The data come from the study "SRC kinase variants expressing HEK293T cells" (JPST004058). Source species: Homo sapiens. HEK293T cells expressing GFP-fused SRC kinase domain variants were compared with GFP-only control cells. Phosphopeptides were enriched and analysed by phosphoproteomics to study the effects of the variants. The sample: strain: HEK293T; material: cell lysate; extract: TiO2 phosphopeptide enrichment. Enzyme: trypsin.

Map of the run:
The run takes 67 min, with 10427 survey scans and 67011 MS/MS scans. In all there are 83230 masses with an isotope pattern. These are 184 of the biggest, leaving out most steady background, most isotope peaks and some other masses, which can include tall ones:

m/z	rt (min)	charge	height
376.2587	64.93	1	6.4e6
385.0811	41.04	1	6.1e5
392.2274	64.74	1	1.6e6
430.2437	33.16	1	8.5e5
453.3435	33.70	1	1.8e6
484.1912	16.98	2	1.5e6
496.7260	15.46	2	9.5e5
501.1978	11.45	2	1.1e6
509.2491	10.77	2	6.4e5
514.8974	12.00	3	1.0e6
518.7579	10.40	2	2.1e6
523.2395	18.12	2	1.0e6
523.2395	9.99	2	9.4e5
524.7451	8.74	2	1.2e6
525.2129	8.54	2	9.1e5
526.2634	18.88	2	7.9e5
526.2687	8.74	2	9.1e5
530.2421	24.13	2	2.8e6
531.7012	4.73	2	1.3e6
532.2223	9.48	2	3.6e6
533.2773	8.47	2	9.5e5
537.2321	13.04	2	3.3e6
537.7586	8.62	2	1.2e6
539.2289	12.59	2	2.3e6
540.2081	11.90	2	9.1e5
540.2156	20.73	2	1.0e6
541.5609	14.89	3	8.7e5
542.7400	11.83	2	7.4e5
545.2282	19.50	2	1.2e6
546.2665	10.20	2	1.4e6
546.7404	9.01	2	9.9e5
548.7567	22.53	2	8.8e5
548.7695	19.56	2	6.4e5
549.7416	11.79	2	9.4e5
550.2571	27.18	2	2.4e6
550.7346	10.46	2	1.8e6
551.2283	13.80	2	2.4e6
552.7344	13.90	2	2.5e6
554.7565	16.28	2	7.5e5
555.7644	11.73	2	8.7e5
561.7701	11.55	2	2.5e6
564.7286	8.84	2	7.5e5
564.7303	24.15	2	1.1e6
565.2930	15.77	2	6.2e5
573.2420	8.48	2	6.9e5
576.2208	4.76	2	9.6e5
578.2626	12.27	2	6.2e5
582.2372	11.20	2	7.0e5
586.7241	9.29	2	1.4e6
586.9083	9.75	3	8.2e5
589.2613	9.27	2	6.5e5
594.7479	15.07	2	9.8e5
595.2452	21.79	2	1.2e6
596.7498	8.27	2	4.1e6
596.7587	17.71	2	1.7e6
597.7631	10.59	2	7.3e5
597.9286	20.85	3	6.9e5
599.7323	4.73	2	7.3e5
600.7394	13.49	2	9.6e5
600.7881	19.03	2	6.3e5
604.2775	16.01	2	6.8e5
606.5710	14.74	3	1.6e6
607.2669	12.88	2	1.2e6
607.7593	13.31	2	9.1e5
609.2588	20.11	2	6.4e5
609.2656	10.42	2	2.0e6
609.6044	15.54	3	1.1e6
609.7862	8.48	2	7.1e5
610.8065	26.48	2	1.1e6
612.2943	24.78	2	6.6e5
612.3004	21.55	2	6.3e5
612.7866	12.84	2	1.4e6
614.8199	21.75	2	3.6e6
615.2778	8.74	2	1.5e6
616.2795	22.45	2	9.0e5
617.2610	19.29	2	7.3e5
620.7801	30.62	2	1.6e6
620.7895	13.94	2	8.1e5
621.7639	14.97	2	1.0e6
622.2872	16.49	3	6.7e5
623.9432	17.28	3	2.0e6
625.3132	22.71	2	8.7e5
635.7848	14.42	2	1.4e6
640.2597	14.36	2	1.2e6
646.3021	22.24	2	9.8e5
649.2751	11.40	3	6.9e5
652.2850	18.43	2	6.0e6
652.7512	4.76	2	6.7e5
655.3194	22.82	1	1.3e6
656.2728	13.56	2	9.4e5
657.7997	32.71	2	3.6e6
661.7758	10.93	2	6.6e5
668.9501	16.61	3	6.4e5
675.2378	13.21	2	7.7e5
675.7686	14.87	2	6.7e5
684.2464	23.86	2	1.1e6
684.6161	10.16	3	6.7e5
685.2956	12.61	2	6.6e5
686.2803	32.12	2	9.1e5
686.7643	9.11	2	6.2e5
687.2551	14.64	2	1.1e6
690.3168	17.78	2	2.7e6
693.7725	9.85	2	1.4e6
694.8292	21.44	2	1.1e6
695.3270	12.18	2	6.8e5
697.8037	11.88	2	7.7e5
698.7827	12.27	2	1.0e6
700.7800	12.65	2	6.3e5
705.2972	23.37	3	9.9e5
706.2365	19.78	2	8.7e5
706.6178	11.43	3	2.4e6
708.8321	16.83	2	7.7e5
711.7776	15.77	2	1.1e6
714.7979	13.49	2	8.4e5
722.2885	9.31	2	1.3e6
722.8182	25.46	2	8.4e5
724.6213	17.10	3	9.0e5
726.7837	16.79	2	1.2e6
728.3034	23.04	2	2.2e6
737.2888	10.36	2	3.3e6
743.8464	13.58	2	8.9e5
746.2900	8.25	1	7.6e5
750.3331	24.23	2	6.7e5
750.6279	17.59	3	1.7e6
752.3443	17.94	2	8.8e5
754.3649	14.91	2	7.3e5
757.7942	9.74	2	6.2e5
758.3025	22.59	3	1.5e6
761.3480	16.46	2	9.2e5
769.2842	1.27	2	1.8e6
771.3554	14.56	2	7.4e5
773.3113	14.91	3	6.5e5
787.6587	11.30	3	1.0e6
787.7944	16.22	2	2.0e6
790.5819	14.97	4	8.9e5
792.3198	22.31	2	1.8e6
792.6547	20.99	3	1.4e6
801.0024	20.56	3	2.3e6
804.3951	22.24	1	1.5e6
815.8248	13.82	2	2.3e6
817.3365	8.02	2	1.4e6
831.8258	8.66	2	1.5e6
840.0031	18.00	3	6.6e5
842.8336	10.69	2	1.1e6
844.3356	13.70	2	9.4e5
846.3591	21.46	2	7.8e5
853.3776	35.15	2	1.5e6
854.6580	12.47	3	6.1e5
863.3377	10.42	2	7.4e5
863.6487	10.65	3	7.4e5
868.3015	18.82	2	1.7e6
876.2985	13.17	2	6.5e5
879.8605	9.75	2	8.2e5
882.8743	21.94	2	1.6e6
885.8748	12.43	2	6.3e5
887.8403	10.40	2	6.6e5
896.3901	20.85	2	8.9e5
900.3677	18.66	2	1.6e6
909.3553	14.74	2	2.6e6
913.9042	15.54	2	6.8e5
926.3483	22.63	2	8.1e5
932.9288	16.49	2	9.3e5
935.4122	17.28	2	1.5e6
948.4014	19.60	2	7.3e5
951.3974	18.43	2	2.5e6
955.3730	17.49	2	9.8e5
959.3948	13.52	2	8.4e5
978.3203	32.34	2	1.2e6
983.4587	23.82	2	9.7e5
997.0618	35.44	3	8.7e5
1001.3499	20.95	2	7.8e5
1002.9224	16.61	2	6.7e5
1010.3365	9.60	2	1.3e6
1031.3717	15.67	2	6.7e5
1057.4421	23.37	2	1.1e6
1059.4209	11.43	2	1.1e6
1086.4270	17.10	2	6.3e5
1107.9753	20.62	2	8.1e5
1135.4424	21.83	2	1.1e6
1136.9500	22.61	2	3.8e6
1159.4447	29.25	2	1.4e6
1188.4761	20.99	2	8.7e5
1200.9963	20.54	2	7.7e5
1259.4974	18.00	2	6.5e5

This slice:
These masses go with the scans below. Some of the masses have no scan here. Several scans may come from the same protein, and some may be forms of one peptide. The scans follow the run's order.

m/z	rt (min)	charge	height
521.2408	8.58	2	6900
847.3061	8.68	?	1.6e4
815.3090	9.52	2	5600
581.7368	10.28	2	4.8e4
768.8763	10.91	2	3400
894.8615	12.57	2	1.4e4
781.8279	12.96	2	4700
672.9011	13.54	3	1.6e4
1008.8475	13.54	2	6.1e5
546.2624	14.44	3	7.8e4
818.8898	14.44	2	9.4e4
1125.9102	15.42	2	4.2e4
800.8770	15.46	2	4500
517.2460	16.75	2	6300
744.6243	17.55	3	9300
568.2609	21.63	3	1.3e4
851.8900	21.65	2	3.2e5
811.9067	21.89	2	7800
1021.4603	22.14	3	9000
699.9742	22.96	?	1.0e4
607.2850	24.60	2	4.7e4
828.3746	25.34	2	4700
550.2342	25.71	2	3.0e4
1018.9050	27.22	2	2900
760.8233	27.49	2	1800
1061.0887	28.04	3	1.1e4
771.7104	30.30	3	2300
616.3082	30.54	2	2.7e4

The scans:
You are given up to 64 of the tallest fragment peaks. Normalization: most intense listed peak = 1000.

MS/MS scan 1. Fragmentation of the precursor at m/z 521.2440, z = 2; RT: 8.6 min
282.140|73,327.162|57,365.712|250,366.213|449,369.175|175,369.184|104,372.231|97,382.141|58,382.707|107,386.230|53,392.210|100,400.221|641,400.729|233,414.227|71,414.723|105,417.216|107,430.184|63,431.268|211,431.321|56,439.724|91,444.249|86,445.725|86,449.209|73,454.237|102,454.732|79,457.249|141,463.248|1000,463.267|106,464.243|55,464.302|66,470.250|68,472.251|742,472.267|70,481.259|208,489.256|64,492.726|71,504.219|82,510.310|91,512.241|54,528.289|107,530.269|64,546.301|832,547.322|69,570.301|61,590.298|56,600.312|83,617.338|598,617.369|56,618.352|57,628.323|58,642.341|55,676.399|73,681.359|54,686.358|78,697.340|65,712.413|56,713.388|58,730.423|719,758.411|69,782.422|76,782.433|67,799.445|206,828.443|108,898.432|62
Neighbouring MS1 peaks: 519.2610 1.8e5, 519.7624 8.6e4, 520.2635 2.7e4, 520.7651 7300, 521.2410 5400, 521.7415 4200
Ion assignments: 431.268 = y3 +QRK, 546.301 = y4 +D, 617.338 = y5 +A, 730.423 = y6 +L, 365.712 = y6++, 449.209 = y7++ +S(ph), 492.726 = y8++ +S, 528.289 = y4-H2O, 600.312 = y5-NH3, 712.413 = y6-H2O, 713.388 = y6-NH3, 799.445 = y7-H3PO4, 400.221 = y7-H3PO4++, 327.162 = b4-H3PO4, 472.251 = p-H3PO4++, 512.241 = p-H2O++
Assignment: GSS(ph)LADQRK
Conf.: fairly confident, 95%

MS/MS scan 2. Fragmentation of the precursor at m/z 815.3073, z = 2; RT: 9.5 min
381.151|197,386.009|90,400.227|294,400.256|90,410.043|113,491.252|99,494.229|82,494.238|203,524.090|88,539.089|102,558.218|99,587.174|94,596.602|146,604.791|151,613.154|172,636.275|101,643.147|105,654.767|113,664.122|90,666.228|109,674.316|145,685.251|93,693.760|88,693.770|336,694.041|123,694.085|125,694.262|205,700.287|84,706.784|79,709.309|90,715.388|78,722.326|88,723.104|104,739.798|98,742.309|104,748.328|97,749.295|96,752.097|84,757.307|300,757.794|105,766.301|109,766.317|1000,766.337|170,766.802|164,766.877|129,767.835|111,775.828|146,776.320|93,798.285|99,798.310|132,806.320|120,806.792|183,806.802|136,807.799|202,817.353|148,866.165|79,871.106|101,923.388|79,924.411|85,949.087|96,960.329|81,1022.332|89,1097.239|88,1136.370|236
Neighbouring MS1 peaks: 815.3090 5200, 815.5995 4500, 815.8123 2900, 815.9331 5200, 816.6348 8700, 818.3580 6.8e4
Ion assignments: 400.227 = y3 +PQR, 1022.332 = y8, 1136.370 = y9 +N, 693.760 = y11++ +HL, 757.794 = y12++ +Q, 381.151 = b3 +DQH, 494.238 = b4 +L, 722.326 = b6 +NN, 685.251 = y11-NH3++, 766.317 = p-H3PO4++, 806.792 = p-NH3++
Assignment: DQHLNNSS(ph)SS(ph)PQR
Conf.: doubtful, 35%
Close rivals: DQHLNNSSS(ph)S(ph)PQR - doubtful, 25%; DQHLNNS(ph)SSS(ph)PQR - doubtful, 25%; DQHLNNSS(ph)S(ph)SPQR - doubtful, 5%

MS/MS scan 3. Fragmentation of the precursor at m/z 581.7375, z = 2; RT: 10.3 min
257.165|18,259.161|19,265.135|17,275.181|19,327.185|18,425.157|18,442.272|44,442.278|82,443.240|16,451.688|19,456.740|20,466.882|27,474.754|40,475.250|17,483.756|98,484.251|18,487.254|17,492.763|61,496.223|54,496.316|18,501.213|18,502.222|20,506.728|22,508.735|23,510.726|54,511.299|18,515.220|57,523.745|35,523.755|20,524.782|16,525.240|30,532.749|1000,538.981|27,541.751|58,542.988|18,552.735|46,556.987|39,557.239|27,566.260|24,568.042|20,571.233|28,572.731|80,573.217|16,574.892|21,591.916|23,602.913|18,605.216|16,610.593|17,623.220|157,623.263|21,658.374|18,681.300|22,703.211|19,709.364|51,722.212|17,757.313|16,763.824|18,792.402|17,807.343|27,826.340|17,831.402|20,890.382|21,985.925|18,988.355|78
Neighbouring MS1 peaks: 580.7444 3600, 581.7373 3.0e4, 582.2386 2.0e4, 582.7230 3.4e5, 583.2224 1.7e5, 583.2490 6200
Ion assignments: 442.278 = y4, 425.157 = b3 +TRS(ph), 988.355 = b8, 257.165 = y2-NH3, 511.299 = y5-H3PO4, 807.343 = y7-H3PO4, 623.220 = b5-H3PO4, 890.382 = b8-H3PO4, 532.749 = p-H3PO4++, 572.731 = p-H2O++, 573.217 = p-NH3++
Assignment: TRS(ph)ES(ph)PAVR
Conf.: leaning, 75%
Close rivals: T(ph)RSES(ph)PAVR - doubtful, 20%

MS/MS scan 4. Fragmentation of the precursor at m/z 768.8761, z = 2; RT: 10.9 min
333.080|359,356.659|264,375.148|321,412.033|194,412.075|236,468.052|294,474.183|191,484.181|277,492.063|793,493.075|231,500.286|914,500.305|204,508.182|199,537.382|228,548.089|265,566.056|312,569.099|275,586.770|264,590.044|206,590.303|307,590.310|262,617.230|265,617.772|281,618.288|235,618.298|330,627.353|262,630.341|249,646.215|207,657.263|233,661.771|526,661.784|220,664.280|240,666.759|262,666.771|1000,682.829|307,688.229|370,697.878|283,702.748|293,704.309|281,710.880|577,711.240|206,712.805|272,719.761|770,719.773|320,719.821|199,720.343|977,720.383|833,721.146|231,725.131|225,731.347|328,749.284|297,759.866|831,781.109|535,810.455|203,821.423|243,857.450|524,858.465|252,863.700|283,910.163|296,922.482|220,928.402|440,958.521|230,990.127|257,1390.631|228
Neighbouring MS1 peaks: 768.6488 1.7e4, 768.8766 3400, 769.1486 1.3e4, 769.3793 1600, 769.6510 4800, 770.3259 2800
Ion assignments: 500.286 = y4, 857.450 = y7 +TQQ, 484.181 = b4, 1390.631 = b12, 759.866 = p-H2O++
Assignment: S(ph)KTSPVTQQPQQK
Conf.: tentative, 45%
Close rivals: SKTS(ph)PVTQQPQQK - doubtful, 35%; SKT(ph)SPVTQQPQQK - doubtful, 10%

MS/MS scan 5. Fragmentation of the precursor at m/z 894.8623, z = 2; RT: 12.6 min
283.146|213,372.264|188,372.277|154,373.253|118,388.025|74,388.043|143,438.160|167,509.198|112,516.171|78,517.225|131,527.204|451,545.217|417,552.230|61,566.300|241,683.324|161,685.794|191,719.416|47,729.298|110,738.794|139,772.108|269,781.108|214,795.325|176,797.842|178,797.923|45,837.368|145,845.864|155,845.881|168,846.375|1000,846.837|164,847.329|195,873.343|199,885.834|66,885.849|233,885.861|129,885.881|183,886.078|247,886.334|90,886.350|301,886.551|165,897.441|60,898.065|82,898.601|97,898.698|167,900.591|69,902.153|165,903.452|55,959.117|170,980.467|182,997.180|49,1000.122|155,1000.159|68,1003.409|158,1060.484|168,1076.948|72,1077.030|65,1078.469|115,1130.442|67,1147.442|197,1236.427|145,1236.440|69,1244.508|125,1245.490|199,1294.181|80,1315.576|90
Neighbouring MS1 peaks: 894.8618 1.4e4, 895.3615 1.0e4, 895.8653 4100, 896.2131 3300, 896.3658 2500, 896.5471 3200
Ion assignments: 372.264 = y3 +PKK, 1147.442 = y9, 1244.508 = y10 +P, 545.217 = b6, 729.298 = b8 +PS, 1236.440 = b12, 527.204 = b6-H2O, 517.225 = a6, 845.864 = p-H3PO4++, 885.849 = p-H2O++, 886.350 = p-NH3++
Assignment: AEDGATPSPS(ph)NET(ph)PKK
Conf.: tentative, 60%
Close rivals: AEDGATPS(ph)PSNET(ph)PKK - doubtful, 25%; AEDGATPS(ph)PS(ph)NETPKK - doubtful, 5%

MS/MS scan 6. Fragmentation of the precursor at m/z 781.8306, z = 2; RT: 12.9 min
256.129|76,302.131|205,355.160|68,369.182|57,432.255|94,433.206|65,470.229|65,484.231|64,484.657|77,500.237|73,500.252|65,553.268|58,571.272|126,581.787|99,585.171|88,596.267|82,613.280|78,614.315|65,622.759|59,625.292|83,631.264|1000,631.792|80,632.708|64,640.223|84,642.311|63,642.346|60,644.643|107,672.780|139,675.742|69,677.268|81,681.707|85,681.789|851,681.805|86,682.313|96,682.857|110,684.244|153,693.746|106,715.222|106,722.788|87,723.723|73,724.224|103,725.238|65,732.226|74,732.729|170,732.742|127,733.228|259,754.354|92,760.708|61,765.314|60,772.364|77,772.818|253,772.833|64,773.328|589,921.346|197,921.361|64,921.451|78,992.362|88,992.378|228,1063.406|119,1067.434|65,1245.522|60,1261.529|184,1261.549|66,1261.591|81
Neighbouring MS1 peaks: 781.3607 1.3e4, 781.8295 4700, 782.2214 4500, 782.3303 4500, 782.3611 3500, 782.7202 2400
Ion assignments: 677.268 = y6, 921.346 = y8 +ED, 992.378 = y9 +A, 1063.406 = y10 +A, 1261.529 = y12 +PT, 631.264 = y12++, 681.789 = y13++ +T, 302.131 = b3 +AET, 500.237 = b5 +PT, 571.272 = b6 +A, 642.311 = b7 +A, 622.759 = y12-NH3++, 672.780 = y13-H2O++, 553.268 = b6-H2O, 614.315 = a7, 772.818 = p-H2O++, 470.229 = int PTAAE
Assignment: AETPTAAEDDNEGDK
Conf.: fairly confident, 90%

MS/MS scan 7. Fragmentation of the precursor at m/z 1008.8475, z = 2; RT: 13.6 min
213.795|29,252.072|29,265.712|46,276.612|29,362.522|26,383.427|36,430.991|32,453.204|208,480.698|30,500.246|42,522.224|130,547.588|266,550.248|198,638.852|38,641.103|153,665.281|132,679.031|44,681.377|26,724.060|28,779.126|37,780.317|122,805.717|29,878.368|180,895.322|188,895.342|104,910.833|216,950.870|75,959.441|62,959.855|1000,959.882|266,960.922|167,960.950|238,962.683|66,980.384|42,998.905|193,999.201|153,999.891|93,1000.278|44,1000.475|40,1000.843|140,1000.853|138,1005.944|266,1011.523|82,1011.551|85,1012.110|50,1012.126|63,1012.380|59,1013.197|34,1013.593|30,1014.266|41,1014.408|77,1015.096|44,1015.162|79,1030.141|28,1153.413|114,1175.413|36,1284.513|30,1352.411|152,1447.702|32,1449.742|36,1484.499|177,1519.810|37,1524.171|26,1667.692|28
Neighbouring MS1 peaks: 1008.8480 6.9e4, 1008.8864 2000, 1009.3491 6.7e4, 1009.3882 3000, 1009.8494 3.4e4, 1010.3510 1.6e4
Ion assignments: 550.248 = y6, 665.281 = y7 +D, 895.322 = y9 +DD, 1153.413 = y11 +EE, 453.204 = b4, 1352.411 = b11, 522.224 = b5-H3PO4, 895.342 = b8-H3PO4, 1484.499 = b13-H3PO4, 959.855 = p-H3PO4++
Assignment: HSLDS(ph)DEEEDDDDGGSSK
Conf.: fairly confident, 90%

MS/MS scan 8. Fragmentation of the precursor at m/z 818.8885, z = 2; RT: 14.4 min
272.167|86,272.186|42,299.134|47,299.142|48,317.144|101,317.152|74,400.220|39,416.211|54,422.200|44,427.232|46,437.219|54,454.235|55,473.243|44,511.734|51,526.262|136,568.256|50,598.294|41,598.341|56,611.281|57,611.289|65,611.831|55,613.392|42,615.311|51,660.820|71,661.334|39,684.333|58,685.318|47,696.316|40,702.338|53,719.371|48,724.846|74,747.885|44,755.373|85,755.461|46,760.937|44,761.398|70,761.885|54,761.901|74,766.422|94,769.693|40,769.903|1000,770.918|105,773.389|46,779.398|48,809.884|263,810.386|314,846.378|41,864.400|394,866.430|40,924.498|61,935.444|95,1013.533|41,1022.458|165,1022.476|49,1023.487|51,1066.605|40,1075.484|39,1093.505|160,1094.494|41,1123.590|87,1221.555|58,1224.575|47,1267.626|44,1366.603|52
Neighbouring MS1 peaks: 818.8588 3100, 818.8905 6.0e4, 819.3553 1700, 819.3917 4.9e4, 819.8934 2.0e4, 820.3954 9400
Ion assignments: 272.167 = y2 +PR, 696.316 = y5 +KES(ph), 864.400 = y7 +PA, 935.444 = y8 +A, 1022.458 = y9 +S, 511.734 = y9++, 1093.505 = y10 +A, 1221.555 = y12 +GA, 611.281 = y12++, 660.820 = y13++ +V, 724.846 = y14++ +Q, 317.144 = b3 +TSQ, 416.211 = b4 +V, 473.243 = b5 +G, 615.311 = b7 +AA, 702.338 = b8 +S, 773.389 = b9 +A, 598.341 = y5-H3PO4, 766.422 = y7-H3PO4, 846.378 = y7-H2O, 924.498 = y9-H3PO4, 1075.484 = y10-H2O, 1123.590 = y12-H3PO4, 611.831 = y13-H3PO4++, 719.371 = y15-H3PO4++, 299.134 = b3-H2O, 526.262 = b6-H2O, 598.294 = b7-NH3, 684.333 = b8-H2O, 685.318 = b8-NH3, 755.373 = b9-H2O, 1267.626 = b14-H3PO4, 769.903 = p-H3PO4++, 809.884 = p-H2O++, 810.386 = p-NH3++
Assignment: TSQVGAASAPAKES(ph)PR
Conf.: confident, 99%

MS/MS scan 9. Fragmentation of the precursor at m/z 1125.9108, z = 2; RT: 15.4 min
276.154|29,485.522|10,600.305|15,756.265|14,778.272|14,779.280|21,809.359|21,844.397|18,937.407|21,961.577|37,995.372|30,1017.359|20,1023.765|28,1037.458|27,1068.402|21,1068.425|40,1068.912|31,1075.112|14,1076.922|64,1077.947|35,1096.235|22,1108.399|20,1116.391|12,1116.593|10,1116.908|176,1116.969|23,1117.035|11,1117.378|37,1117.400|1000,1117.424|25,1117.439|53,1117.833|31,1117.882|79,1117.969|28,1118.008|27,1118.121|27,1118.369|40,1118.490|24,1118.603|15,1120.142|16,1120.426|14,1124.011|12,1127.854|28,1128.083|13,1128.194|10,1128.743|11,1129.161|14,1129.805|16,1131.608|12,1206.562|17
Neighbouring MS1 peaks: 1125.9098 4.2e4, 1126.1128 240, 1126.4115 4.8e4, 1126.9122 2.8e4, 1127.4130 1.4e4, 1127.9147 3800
Ion assignments: 276.154 = y2 +EK, 778.272 = y6, 600.305 = b5, 1017.359 = y8-H2O, 1076.922 = p-H3PO4++, 1116.908 = p-H2O++, 1117.400 = p-NH3++
Assignment: QVTRDY(ph)DEEEQGY(ph)DSEK
Conf.: doubtful, 30%
Close rivals: QVTRDYDEEEQGY(ph)DS(ph)EK - doubtful, 20%

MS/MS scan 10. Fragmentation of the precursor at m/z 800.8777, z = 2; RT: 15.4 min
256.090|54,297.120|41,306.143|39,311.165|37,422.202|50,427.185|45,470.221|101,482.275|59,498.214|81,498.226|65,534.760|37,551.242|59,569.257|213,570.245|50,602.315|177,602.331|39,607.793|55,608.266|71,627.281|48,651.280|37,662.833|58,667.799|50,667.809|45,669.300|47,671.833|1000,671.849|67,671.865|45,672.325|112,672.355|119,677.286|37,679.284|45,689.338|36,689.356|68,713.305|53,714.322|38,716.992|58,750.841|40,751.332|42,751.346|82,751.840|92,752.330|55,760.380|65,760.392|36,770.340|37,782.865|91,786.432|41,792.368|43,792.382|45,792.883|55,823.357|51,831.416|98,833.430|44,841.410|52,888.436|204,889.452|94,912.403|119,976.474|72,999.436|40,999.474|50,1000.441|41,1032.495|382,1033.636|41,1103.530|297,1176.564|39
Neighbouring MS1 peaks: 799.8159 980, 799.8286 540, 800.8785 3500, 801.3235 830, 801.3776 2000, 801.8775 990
Ion assignments: 602.315 = y6, 689.338 = y7 +S, 760.380 = y8 +A, 831.416 = y9 +A, 888.436 = y10 +G, 1032.495 = y12 +GS, 1103.530 = y13 +A, 671.833 = y16++ +PAA, 427.185 = b4, 498.214 = b5 +A, 569.257 = b6 +A, 713.305 = b8 +GS, 770.340 = b9 +G, 912.403 = b11 +AA, 999.436 = b12 +S, 672.325 = y7-NH3, 662.833 = y16-H2O++, 551.242 = b6-H2O, 608.266 = b7-H2O, 752.330 = b9-H2O, 823.357 = b10-H2O, 470.221 = a5, 792.368 = p-NH3++, 1000.441 = b12 13C
Assignment: EEPAAAGSGAASPSAAEK
Conf.: confident, 99%

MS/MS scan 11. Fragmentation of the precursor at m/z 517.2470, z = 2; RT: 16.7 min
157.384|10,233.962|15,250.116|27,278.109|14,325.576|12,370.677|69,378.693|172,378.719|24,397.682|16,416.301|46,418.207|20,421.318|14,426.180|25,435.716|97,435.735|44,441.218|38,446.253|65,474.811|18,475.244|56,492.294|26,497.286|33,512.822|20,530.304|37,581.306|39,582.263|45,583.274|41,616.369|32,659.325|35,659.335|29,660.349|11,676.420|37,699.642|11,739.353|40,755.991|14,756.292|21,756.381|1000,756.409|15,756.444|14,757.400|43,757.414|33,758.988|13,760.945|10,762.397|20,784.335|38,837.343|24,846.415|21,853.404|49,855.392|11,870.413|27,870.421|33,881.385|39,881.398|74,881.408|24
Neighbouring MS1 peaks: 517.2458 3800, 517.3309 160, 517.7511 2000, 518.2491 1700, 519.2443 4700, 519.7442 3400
Ion assignments: 416.301 = y3 +LKR, 659.325 = y4 +Y(ph), 756.381 = y5 +P, 378.693 = y5++, 870.421 = y6 +N, 435.716 = y6++, 278.109 = b2 +YN, 739.353 = y5-NH3, 853.404 = y6-NH3, 250.116 = a2, 582.263 = int PY(ph)LK
Assignment: YNPY(ph)LKR
Conf.: confident, 98%

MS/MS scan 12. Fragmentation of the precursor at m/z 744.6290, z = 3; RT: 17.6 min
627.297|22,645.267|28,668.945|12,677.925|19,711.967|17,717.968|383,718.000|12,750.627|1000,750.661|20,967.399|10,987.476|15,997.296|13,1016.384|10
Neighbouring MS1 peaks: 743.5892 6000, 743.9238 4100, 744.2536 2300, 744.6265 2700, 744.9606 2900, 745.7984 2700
Ion assignments: nothing assigned
Assignment: no confident match

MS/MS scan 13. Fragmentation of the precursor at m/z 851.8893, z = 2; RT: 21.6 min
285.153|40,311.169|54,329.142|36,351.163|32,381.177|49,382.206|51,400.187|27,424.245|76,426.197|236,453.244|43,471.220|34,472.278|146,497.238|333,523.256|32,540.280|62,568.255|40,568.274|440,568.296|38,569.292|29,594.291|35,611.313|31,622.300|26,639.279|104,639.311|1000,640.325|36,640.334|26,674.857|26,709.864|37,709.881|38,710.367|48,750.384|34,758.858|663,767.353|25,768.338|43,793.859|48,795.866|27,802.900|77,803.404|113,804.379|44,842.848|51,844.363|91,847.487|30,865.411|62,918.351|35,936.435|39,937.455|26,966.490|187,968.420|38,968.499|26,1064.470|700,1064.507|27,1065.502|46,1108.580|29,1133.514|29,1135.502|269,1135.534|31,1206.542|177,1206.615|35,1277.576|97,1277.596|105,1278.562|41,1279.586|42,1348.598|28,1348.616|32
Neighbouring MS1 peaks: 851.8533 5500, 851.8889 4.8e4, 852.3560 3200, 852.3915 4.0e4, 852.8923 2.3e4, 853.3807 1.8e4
Ion assignments: 472.278 = y4, 639.279 = y5 +S(ph), 1064.470 = y10, 1135.502 = y11 +A, 568.255 = y11++, 1206.542 = y12 +A, 1277.576 = y13 +A, 1348.616 = y14 +A, 758.858 = y16++ +PA, 426.197 = b5, 497.238 = b6 +A, 568.274 = b7 +A, 639.311 = b8 +A, 865.411 = b10 +PE, 936.435 = b11 +A, 1064.507 = b13 +GA, 966.490 = y10-H3PO4, 1108.580 = y12-H3PO4, 709.864 = y16-H3PO4++, 1133.514 = b14-H3PO4, 540.280 = a7, 611.313 = a8, 802.900 = p-H3PO4++, 382.206 = int PAAAA, 453.244 = int PAAAAA, 710.367 = y16-H3PO4++ 13C, 803.404 = p-H3PO4++ 13C
Assignment: GEPAAAAAPEAGAS(ph)PVEK
Conf.: confident, 99%

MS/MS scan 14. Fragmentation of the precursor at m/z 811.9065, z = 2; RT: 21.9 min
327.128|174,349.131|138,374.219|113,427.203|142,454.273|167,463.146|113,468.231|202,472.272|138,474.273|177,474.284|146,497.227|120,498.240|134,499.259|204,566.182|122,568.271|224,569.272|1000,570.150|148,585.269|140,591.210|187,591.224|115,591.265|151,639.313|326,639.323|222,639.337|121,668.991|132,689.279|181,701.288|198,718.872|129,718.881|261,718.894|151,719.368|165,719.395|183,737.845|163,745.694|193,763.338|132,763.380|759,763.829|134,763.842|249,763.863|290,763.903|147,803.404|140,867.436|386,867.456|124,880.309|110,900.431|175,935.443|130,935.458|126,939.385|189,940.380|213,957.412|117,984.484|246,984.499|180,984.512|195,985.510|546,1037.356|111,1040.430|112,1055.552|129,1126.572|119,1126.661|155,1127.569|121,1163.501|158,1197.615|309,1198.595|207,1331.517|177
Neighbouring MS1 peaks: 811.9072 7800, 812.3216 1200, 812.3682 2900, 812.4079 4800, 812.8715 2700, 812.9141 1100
Against scan 13, the neutral mass is about 79.97 Da lighter. Shared peaks include that scan's b6, b7, b8 and y4. Shifted by that mass, divided by the ion's charge: scan 13's y10 to 984.499, y11 to 1055.552, y12 to 1126.572, y13 to 1197.615, y16++ to 718.872.
Ion assignments: 472.272 = y4, 984.499 = y10, 1055.552 = y11 +A, 1126.572 = y12 +A, 1197.615 = y13 +A, 718.872 = y16++ +PAA, 497.227 = b6, 568.271 = b7 +A, 639.313 = b8 +A, 454.273 = y4-H2O, 803.404 = p-NH3++, 719.368 = y16++ 13C, 1127.569 = y12 13C
Assignment: GEPAAAAAPEAGASPVEK
Conf.: fairly confident, 90%

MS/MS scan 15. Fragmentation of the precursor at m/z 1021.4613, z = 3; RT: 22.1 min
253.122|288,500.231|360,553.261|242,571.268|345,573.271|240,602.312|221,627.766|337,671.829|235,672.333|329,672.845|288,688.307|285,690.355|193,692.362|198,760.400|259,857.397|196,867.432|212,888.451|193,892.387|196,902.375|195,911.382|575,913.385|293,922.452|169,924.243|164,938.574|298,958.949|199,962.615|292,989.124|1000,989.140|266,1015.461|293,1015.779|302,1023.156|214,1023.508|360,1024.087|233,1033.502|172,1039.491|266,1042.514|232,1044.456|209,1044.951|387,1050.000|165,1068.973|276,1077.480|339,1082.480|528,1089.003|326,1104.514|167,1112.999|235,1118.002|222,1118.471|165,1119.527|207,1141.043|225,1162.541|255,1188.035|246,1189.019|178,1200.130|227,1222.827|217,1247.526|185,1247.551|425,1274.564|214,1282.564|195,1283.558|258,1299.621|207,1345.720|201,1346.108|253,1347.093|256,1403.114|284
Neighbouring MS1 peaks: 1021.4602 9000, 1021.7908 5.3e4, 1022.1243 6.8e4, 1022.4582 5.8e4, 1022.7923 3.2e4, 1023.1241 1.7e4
Relative to scan 10, this peptide measures about 1461.62 Da heavier. Recurring here: scan 10's y6, y10 and y16++.
Ion assignments: 602.312 = y6, 888.451 = y10, 671.829 = y16++, 922.452 = y20++, 1346.108 = y29++, 500.231 = b4, 571.268 = b5 +A, 1044.456 = b21++, 672.333 = y7-NH3, 1033.502 = y23-NH3++, 553.261 = b5-H2O, 1015.461 = p-H2O+++, 1015.779 = p-NH3+++, 1044.951 = b21++ 13C
Assignment: EELQANGS(ph)APAADKEEPAAAGSGAASPSAAEK
Conf.: tentative, 55%
Close rivals: EELQANGSAPAADKEEPAAAGS(ph)GAASPSAAEK - doubtful, 20%; EELQANGSAPAADKEEPAAAGSGAAS(ph)PSAAEK - doubtful, 15%

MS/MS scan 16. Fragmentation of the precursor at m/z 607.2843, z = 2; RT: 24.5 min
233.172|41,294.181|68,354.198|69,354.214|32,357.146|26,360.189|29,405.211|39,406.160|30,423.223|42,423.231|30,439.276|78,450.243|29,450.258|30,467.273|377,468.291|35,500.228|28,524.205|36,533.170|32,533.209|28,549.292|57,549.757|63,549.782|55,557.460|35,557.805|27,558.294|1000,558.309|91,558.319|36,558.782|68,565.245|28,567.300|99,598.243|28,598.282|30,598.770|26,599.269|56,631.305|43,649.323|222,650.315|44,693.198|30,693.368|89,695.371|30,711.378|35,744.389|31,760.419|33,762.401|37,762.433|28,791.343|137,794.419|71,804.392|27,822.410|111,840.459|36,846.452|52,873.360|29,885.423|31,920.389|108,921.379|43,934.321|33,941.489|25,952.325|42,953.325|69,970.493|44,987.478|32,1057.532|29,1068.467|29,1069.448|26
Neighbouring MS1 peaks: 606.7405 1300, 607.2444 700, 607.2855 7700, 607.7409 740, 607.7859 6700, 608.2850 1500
Ion assignments: 294.181 = y2 +FK, 423.223 = y3 +E, 649.323 = y5 +PE, 762.401 = y6 +I, 565.245 = b4, 791.343 = b6 +PE, 920.389 = b7 +E, 405.211 = y3-H2O, 631.305 = y5-H2O, 744.389 = y6-H2O, 467.273 = b4-H3PO4, 693.368 = b6-H3PO4, 822.410 = b7-H3PO4, 558.294 = p-H3PO4++, 598.282 = p-H2O++, 598.770 = p-NH3++, 406.160 = int EEF
Assignment: RQS(ph)IPEEFK
Conf.: confident, 99%

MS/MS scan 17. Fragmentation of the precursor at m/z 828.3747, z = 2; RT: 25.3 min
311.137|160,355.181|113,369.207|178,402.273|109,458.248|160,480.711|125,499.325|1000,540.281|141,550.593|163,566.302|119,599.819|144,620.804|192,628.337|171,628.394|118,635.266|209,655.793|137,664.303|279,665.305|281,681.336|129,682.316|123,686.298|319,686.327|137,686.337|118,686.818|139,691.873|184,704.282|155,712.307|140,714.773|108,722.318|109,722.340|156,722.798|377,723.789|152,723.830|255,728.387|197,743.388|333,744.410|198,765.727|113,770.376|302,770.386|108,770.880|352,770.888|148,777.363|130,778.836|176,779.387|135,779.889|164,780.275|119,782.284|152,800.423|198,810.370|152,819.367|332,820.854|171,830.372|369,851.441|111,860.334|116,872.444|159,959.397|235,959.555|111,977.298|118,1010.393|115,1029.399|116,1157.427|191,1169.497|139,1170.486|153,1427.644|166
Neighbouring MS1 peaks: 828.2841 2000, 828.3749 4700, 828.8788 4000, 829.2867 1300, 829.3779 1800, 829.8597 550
Ion assignments: 402.273 = y4, 499.325 = y5 +P, 743.388 = y7 +DE, 872.444 = y8 +E, 635.266 = y11++ +TS(ph)E, 778.836 = y14++ +LSS, 1157.427 = b10, 369.207 = b4-H2O, 686.337 = b7-H3PO4, 779.387 = p-H3PO4++, 819.367 = p-H2O++, 779.889 = p-H3PO4++ 13C
Assignment: VLSSTS(ph)EEDEPGVVK
Conf.: tentative, 50%
Close rivals: VLSST(ph)SEEDEPGVVK - doubtful, 15%; VLSS(ph)TSEEDEPGVVK - doubtful, 10%; VLS(ph)STSEEDEPGVVK - doubtful, 10%

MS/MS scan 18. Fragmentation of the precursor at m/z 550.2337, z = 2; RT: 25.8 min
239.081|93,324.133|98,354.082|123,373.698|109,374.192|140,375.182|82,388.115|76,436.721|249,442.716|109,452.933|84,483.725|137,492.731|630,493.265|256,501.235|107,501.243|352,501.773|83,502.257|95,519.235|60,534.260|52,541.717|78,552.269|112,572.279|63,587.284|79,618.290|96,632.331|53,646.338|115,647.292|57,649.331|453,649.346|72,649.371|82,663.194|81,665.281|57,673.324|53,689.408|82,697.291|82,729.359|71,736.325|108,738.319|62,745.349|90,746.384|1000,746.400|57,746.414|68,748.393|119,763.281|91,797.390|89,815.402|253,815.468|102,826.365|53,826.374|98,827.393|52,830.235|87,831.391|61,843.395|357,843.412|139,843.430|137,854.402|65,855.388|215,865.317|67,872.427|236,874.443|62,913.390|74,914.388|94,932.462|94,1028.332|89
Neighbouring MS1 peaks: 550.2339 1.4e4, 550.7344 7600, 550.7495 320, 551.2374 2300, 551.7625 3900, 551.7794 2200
Ion assignments: 552.269 = y4, 649.331 = y5 +P, 746.384 = y6 +P, 373.698 = y6++, 913.390 = y7 +S(ph), 354.082 = b2 +WS(ph), 729.359 = y6-NH3, 815.402 = y7-H3PO4, 855.388 = b7-H3PO4, 501.243 = p-H3PO4++, 541.717 = p-NH3++
Assignment: WS(ph)PPQNYK
Conf.: confident, 99%

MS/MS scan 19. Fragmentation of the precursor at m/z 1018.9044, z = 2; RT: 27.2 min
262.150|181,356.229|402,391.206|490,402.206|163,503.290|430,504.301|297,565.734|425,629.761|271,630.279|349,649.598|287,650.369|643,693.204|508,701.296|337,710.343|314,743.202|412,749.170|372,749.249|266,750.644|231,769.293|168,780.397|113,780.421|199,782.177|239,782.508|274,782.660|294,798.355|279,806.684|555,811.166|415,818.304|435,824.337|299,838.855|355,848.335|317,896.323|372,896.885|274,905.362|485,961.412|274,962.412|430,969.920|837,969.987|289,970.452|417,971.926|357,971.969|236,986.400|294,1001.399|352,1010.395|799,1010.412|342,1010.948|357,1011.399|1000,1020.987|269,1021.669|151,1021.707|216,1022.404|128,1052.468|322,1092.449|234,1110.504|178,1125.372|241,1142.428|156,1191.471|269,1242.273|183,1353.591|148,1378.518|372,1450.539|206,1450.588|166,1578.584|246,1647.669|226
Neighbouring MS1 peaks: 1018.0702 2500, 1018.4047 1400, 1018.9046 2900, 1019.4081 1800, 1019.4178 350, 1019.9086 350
Ion assignments: 262.150 = y2 +SR, 503.290 = y4 +LQ, 650.369 = y5 +F, 1110.504 = y9, 1578.584 = y13, 818.304 = y14++ +G, 905.362 = y16++ +SS, 402.206 = b4, 896.323 = y16-H2O++, 1125.372 = b11-H2O, 969.920 = p-H3PO4++, 1010.395 = p-NH3++
Assignment: INSSGES(ph)GDESDEFLQSR
Conf.: tentative, 55%
Close rivals: INSS(ph)GESGDESDEFLQSR - doubtful, 15%; INS(ph)SGESGDESDEFLQSR - doubtful, 10%

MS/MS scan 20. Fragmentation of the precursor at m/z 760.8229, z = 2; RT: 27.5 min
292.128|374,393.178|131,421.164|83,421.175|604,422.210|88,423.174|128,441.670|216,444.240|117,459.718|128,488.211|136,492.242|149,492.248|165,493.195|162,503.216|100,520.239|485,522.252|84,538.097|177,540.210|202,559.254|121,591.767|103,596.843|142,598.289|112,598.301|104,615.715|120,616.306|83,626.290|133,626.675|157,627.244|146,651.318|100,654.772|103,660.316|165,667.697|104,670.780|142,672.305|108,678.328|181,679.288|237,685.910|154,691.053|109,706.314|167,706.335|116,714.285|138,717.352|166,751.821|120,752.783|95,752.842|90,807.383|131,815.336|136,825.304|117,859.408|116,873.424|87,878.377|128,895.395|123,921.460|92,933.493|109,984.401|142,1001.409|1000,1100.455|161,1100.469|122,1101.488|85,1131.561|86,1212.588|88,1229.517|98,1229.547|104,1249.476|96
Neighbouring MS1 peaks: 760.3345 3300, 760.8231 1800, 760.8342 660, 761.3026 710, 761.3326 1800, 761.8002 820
Ion assignments: 540.210 = y4, 627.244 = y5 +S, 714.285 = y6 +S, 815.336 = y7 +T, 1001.409 = y8 +W, 1100.469 = y9 +V, 1229.517 = y10 +E, 679.288 = y11++ +Q, 292.128 = b2 +YQ, 421.175 = b3 +E, 520.239 = b4 +V, 706.314 = b5 +W, 807.383 = b6 +T, 1249.476 = b10, 421.164 = y3-H2O, 616.306 = y6-H3PO4, 717.352 = y7-H3PO4, 984.401 = y8-NH3, 1131.561 = y10-H3PO4, 670.780 = y11-NH3++, 503.216 = b4-NH3, 393.178 = a3, 492.242 = a4, 678.328 = a5, 751.821 = p-H2O++
Assignment: YQEVWTSSTS(ph)PR
Conf.: leaning, 80%
Close rivals: YQEVWTSST(ph)SPR - doubtful, 10%; YQEVWTSS(ph)TSPR - doubtful, 5%

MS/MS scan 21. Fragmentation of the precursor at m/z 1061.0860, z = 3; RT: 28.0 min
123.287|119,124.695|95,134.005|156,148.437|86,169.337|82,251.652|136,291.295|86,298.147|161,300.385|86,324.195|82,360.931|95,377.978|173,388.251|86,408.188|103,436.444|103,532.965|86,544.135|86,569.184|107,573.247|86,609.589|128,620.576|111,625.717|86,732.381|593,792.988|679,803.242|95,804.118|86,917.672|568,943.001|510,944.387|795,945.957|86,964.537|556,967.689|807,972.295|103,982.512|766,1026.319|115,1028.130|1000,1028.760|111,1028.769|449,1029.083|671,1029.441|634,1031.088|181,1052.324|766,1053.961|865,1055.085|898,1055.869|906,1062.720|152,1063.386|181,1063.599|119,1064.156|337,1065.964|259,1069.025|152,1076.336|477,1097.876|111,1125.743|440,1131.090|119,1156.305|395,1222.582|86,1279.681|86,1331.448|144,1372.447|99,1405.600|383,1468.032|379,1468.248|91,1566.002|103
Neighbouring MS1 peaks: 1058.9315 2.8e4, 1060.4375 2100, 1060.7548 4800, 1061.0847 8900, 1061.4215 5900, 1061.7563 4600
Ion assignments: nothing assigned
Assignment: none found

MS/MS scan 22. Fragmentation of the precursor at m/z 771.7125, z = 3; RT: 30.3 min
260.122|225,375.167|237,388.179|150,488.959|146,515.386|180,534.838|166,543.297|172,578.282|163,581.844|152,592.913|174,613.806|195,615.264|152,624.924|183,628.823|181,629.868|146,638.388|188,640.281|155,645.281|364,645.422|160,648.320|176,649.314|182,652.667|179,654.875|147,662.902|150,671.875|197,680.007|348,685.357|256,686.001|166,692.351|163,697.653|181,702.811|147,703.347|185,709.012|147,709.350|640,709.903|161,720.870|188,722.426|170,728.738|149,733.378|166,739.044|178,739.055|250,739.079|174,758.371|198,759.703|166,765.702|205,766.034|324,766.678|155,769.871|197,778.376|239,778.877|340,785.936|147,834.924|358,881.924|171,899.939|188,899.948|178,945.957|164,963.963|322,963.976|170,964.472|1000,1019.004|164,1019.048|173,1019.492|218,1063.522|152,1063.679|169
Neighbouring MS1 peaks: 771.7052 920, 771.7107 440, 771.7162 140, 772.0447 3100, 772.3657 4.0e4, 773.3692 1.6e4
Ion assignments: 260.122 = y4++, 963.976 = y16++, 686.001 = y17+++ +E, 578.282 = b11++, 1019.492 = y17-H2O++, 765.702 = p-H2O+++, 766.034 = p-NH3+++
Assignment: AGEETLKNSQPPWDQIQEDK
Conf.: doubtful, 35%

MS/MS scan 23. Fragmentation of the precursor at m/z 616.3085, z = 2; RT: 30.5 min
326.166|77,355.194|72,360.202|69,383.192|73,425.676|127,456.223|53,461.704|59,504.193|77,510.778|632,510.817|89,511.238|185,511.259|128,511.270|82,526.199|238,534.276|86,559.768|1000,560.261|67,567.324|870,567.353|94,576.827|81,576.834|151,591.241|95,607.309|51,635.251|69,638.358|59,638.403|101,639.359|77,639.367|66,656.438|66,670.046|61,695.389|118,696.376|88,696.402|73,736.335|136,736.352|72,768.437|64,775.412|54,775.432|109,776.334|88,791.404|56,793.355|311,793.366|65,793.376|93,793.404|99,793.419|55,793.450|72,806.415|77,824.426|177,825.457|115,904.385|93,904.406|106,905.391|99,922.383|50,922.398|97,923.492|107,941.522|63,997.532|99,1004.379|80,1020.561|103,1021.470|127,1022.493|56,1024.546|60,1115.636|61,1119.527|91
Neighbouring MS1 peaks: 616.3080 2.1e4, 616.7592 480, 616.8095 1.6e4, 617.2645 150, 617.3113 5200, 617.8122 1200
Ion assignments: 526.199 = y4, 736.335 = y6 +PL, 793.355 = y7 +G, 922.398 = y8 +E, 461.704 = y8++, 1021.470 = y9 +V, 511.238 = y9++, 559.768 = y10++ +P, 638.358 = y6-H3PO4, 695.389 = y7-H3PO4, 776.334 = y7-NH3, 824.426 = y8-H3PO4, 904.385 = y8-H2O, 923.492 = y9-H3PO4, 510.778 = y10-H3PO4++, 775.432 = b8-H3PO4, 567.324 = p-H3PO4++, 383.192 = int PVEG, 905.391 = y8-H2O 13C
Assignment: IPVEGPLS(ph)PSR
Conf.: leaning, 65%
Close rivals: IPVEGPLSPS(ph)R - doubtful, 35%

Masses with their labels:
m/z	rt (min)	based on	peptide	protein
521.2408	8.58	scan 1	GSS(ph)LADQRK	TOM1
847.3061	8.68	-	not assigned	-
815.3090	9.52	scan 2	DQHLNNSS(ph)SS(ph)PQR (site uncertain)	PCM1
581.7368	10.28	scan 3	TRS(ph)ES(ph)PAVR (site uncertain)	DNMT3B
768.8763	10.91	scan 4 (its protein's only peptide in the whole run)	S(ph)KTSPVTQQPQQK (site uncertain)	EXD2 (rests on one peptide)
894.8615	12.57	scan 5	AEDGATPSPS(ph)NET(ph)PKK (site uncertain)	MARCKS
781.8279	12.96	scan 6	AETPTAAEDDNEGDK	EIF5B
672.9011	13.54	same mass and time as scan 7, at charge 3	HSLDS(ph)DEEEDDDDGGSSK	CD2BP2
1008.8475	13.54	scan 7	HSLDS(ph)DEEEDDDDGGSSK	CD2BP2
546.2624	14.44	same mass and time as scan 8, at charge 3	TSQVGAASAPAKES(ph)PR	TCOF1
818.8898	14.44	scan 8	TSQVGAASAPAKES(ph)PR	TCOF1
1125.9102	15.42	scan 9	QVTRDY(ph)DEEEQGY(ph)DSEK (only a guess)	SRSF11, if the peptide is right
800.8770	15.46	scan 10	EEPAAAGSGAASPSAAEK	MARCKS
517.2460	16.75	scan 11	YNPY(ph)LKR	NBN
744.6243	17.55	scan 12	not assigned	-
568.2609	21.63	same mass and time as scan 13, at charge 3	GEPAAAAAPEAGAS(ph)PVEK	MARCKS
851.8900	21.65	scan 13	GEPAAAAAPEAGAS(ph)PVEK	MARCKS
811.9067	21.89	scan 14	GEPAAAAAPEAGASPVEK	MARCKS
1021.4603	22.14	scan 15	EELQANGS(ph)APAADKEEPAAAGSGAASPSAAEK (site uncertain)	MARCKS
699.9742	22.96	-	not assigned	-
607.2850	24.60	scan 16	RQS(ph)IPEEFK	GRIP1
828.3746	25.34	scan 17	VLSSTS(ph)EEDEPGVVK (site uncertain)	NCOA7
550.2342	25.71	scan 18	WS(ph)PPQNYK	ZFYVE19
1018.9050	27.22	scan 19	INSSGES(ph)GDESDEFLQSR (site uncertain)	EIF5B
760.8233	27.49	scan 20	YQEVWTSSTS(ph)PR (site uncertain)	PEAK1
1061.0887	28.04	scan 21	not assigned	-
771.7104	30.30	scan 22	AGEETLKNSQPPWDQIQEDK (only a guess)	JMJD1C, if the peptide is right
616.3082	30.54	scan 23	IPVEGPLS(ph)PSR (site uncertain)	BCL9

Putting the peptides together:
- Scans 5, 10, 13, 14 and 15: 4 peptides of Myristoylated alanine-rich C-kinase substrate (MARCKS, P29966). These scans cover residues 56-105 and 138-153 of its 332 residues.
- Scans 6 and 19: 2 peptides of Eukaryotic translation initiation factor 5B (EIF5B, O60841). These scans cover residues 180-197 and 299-313 of its 1220 residues.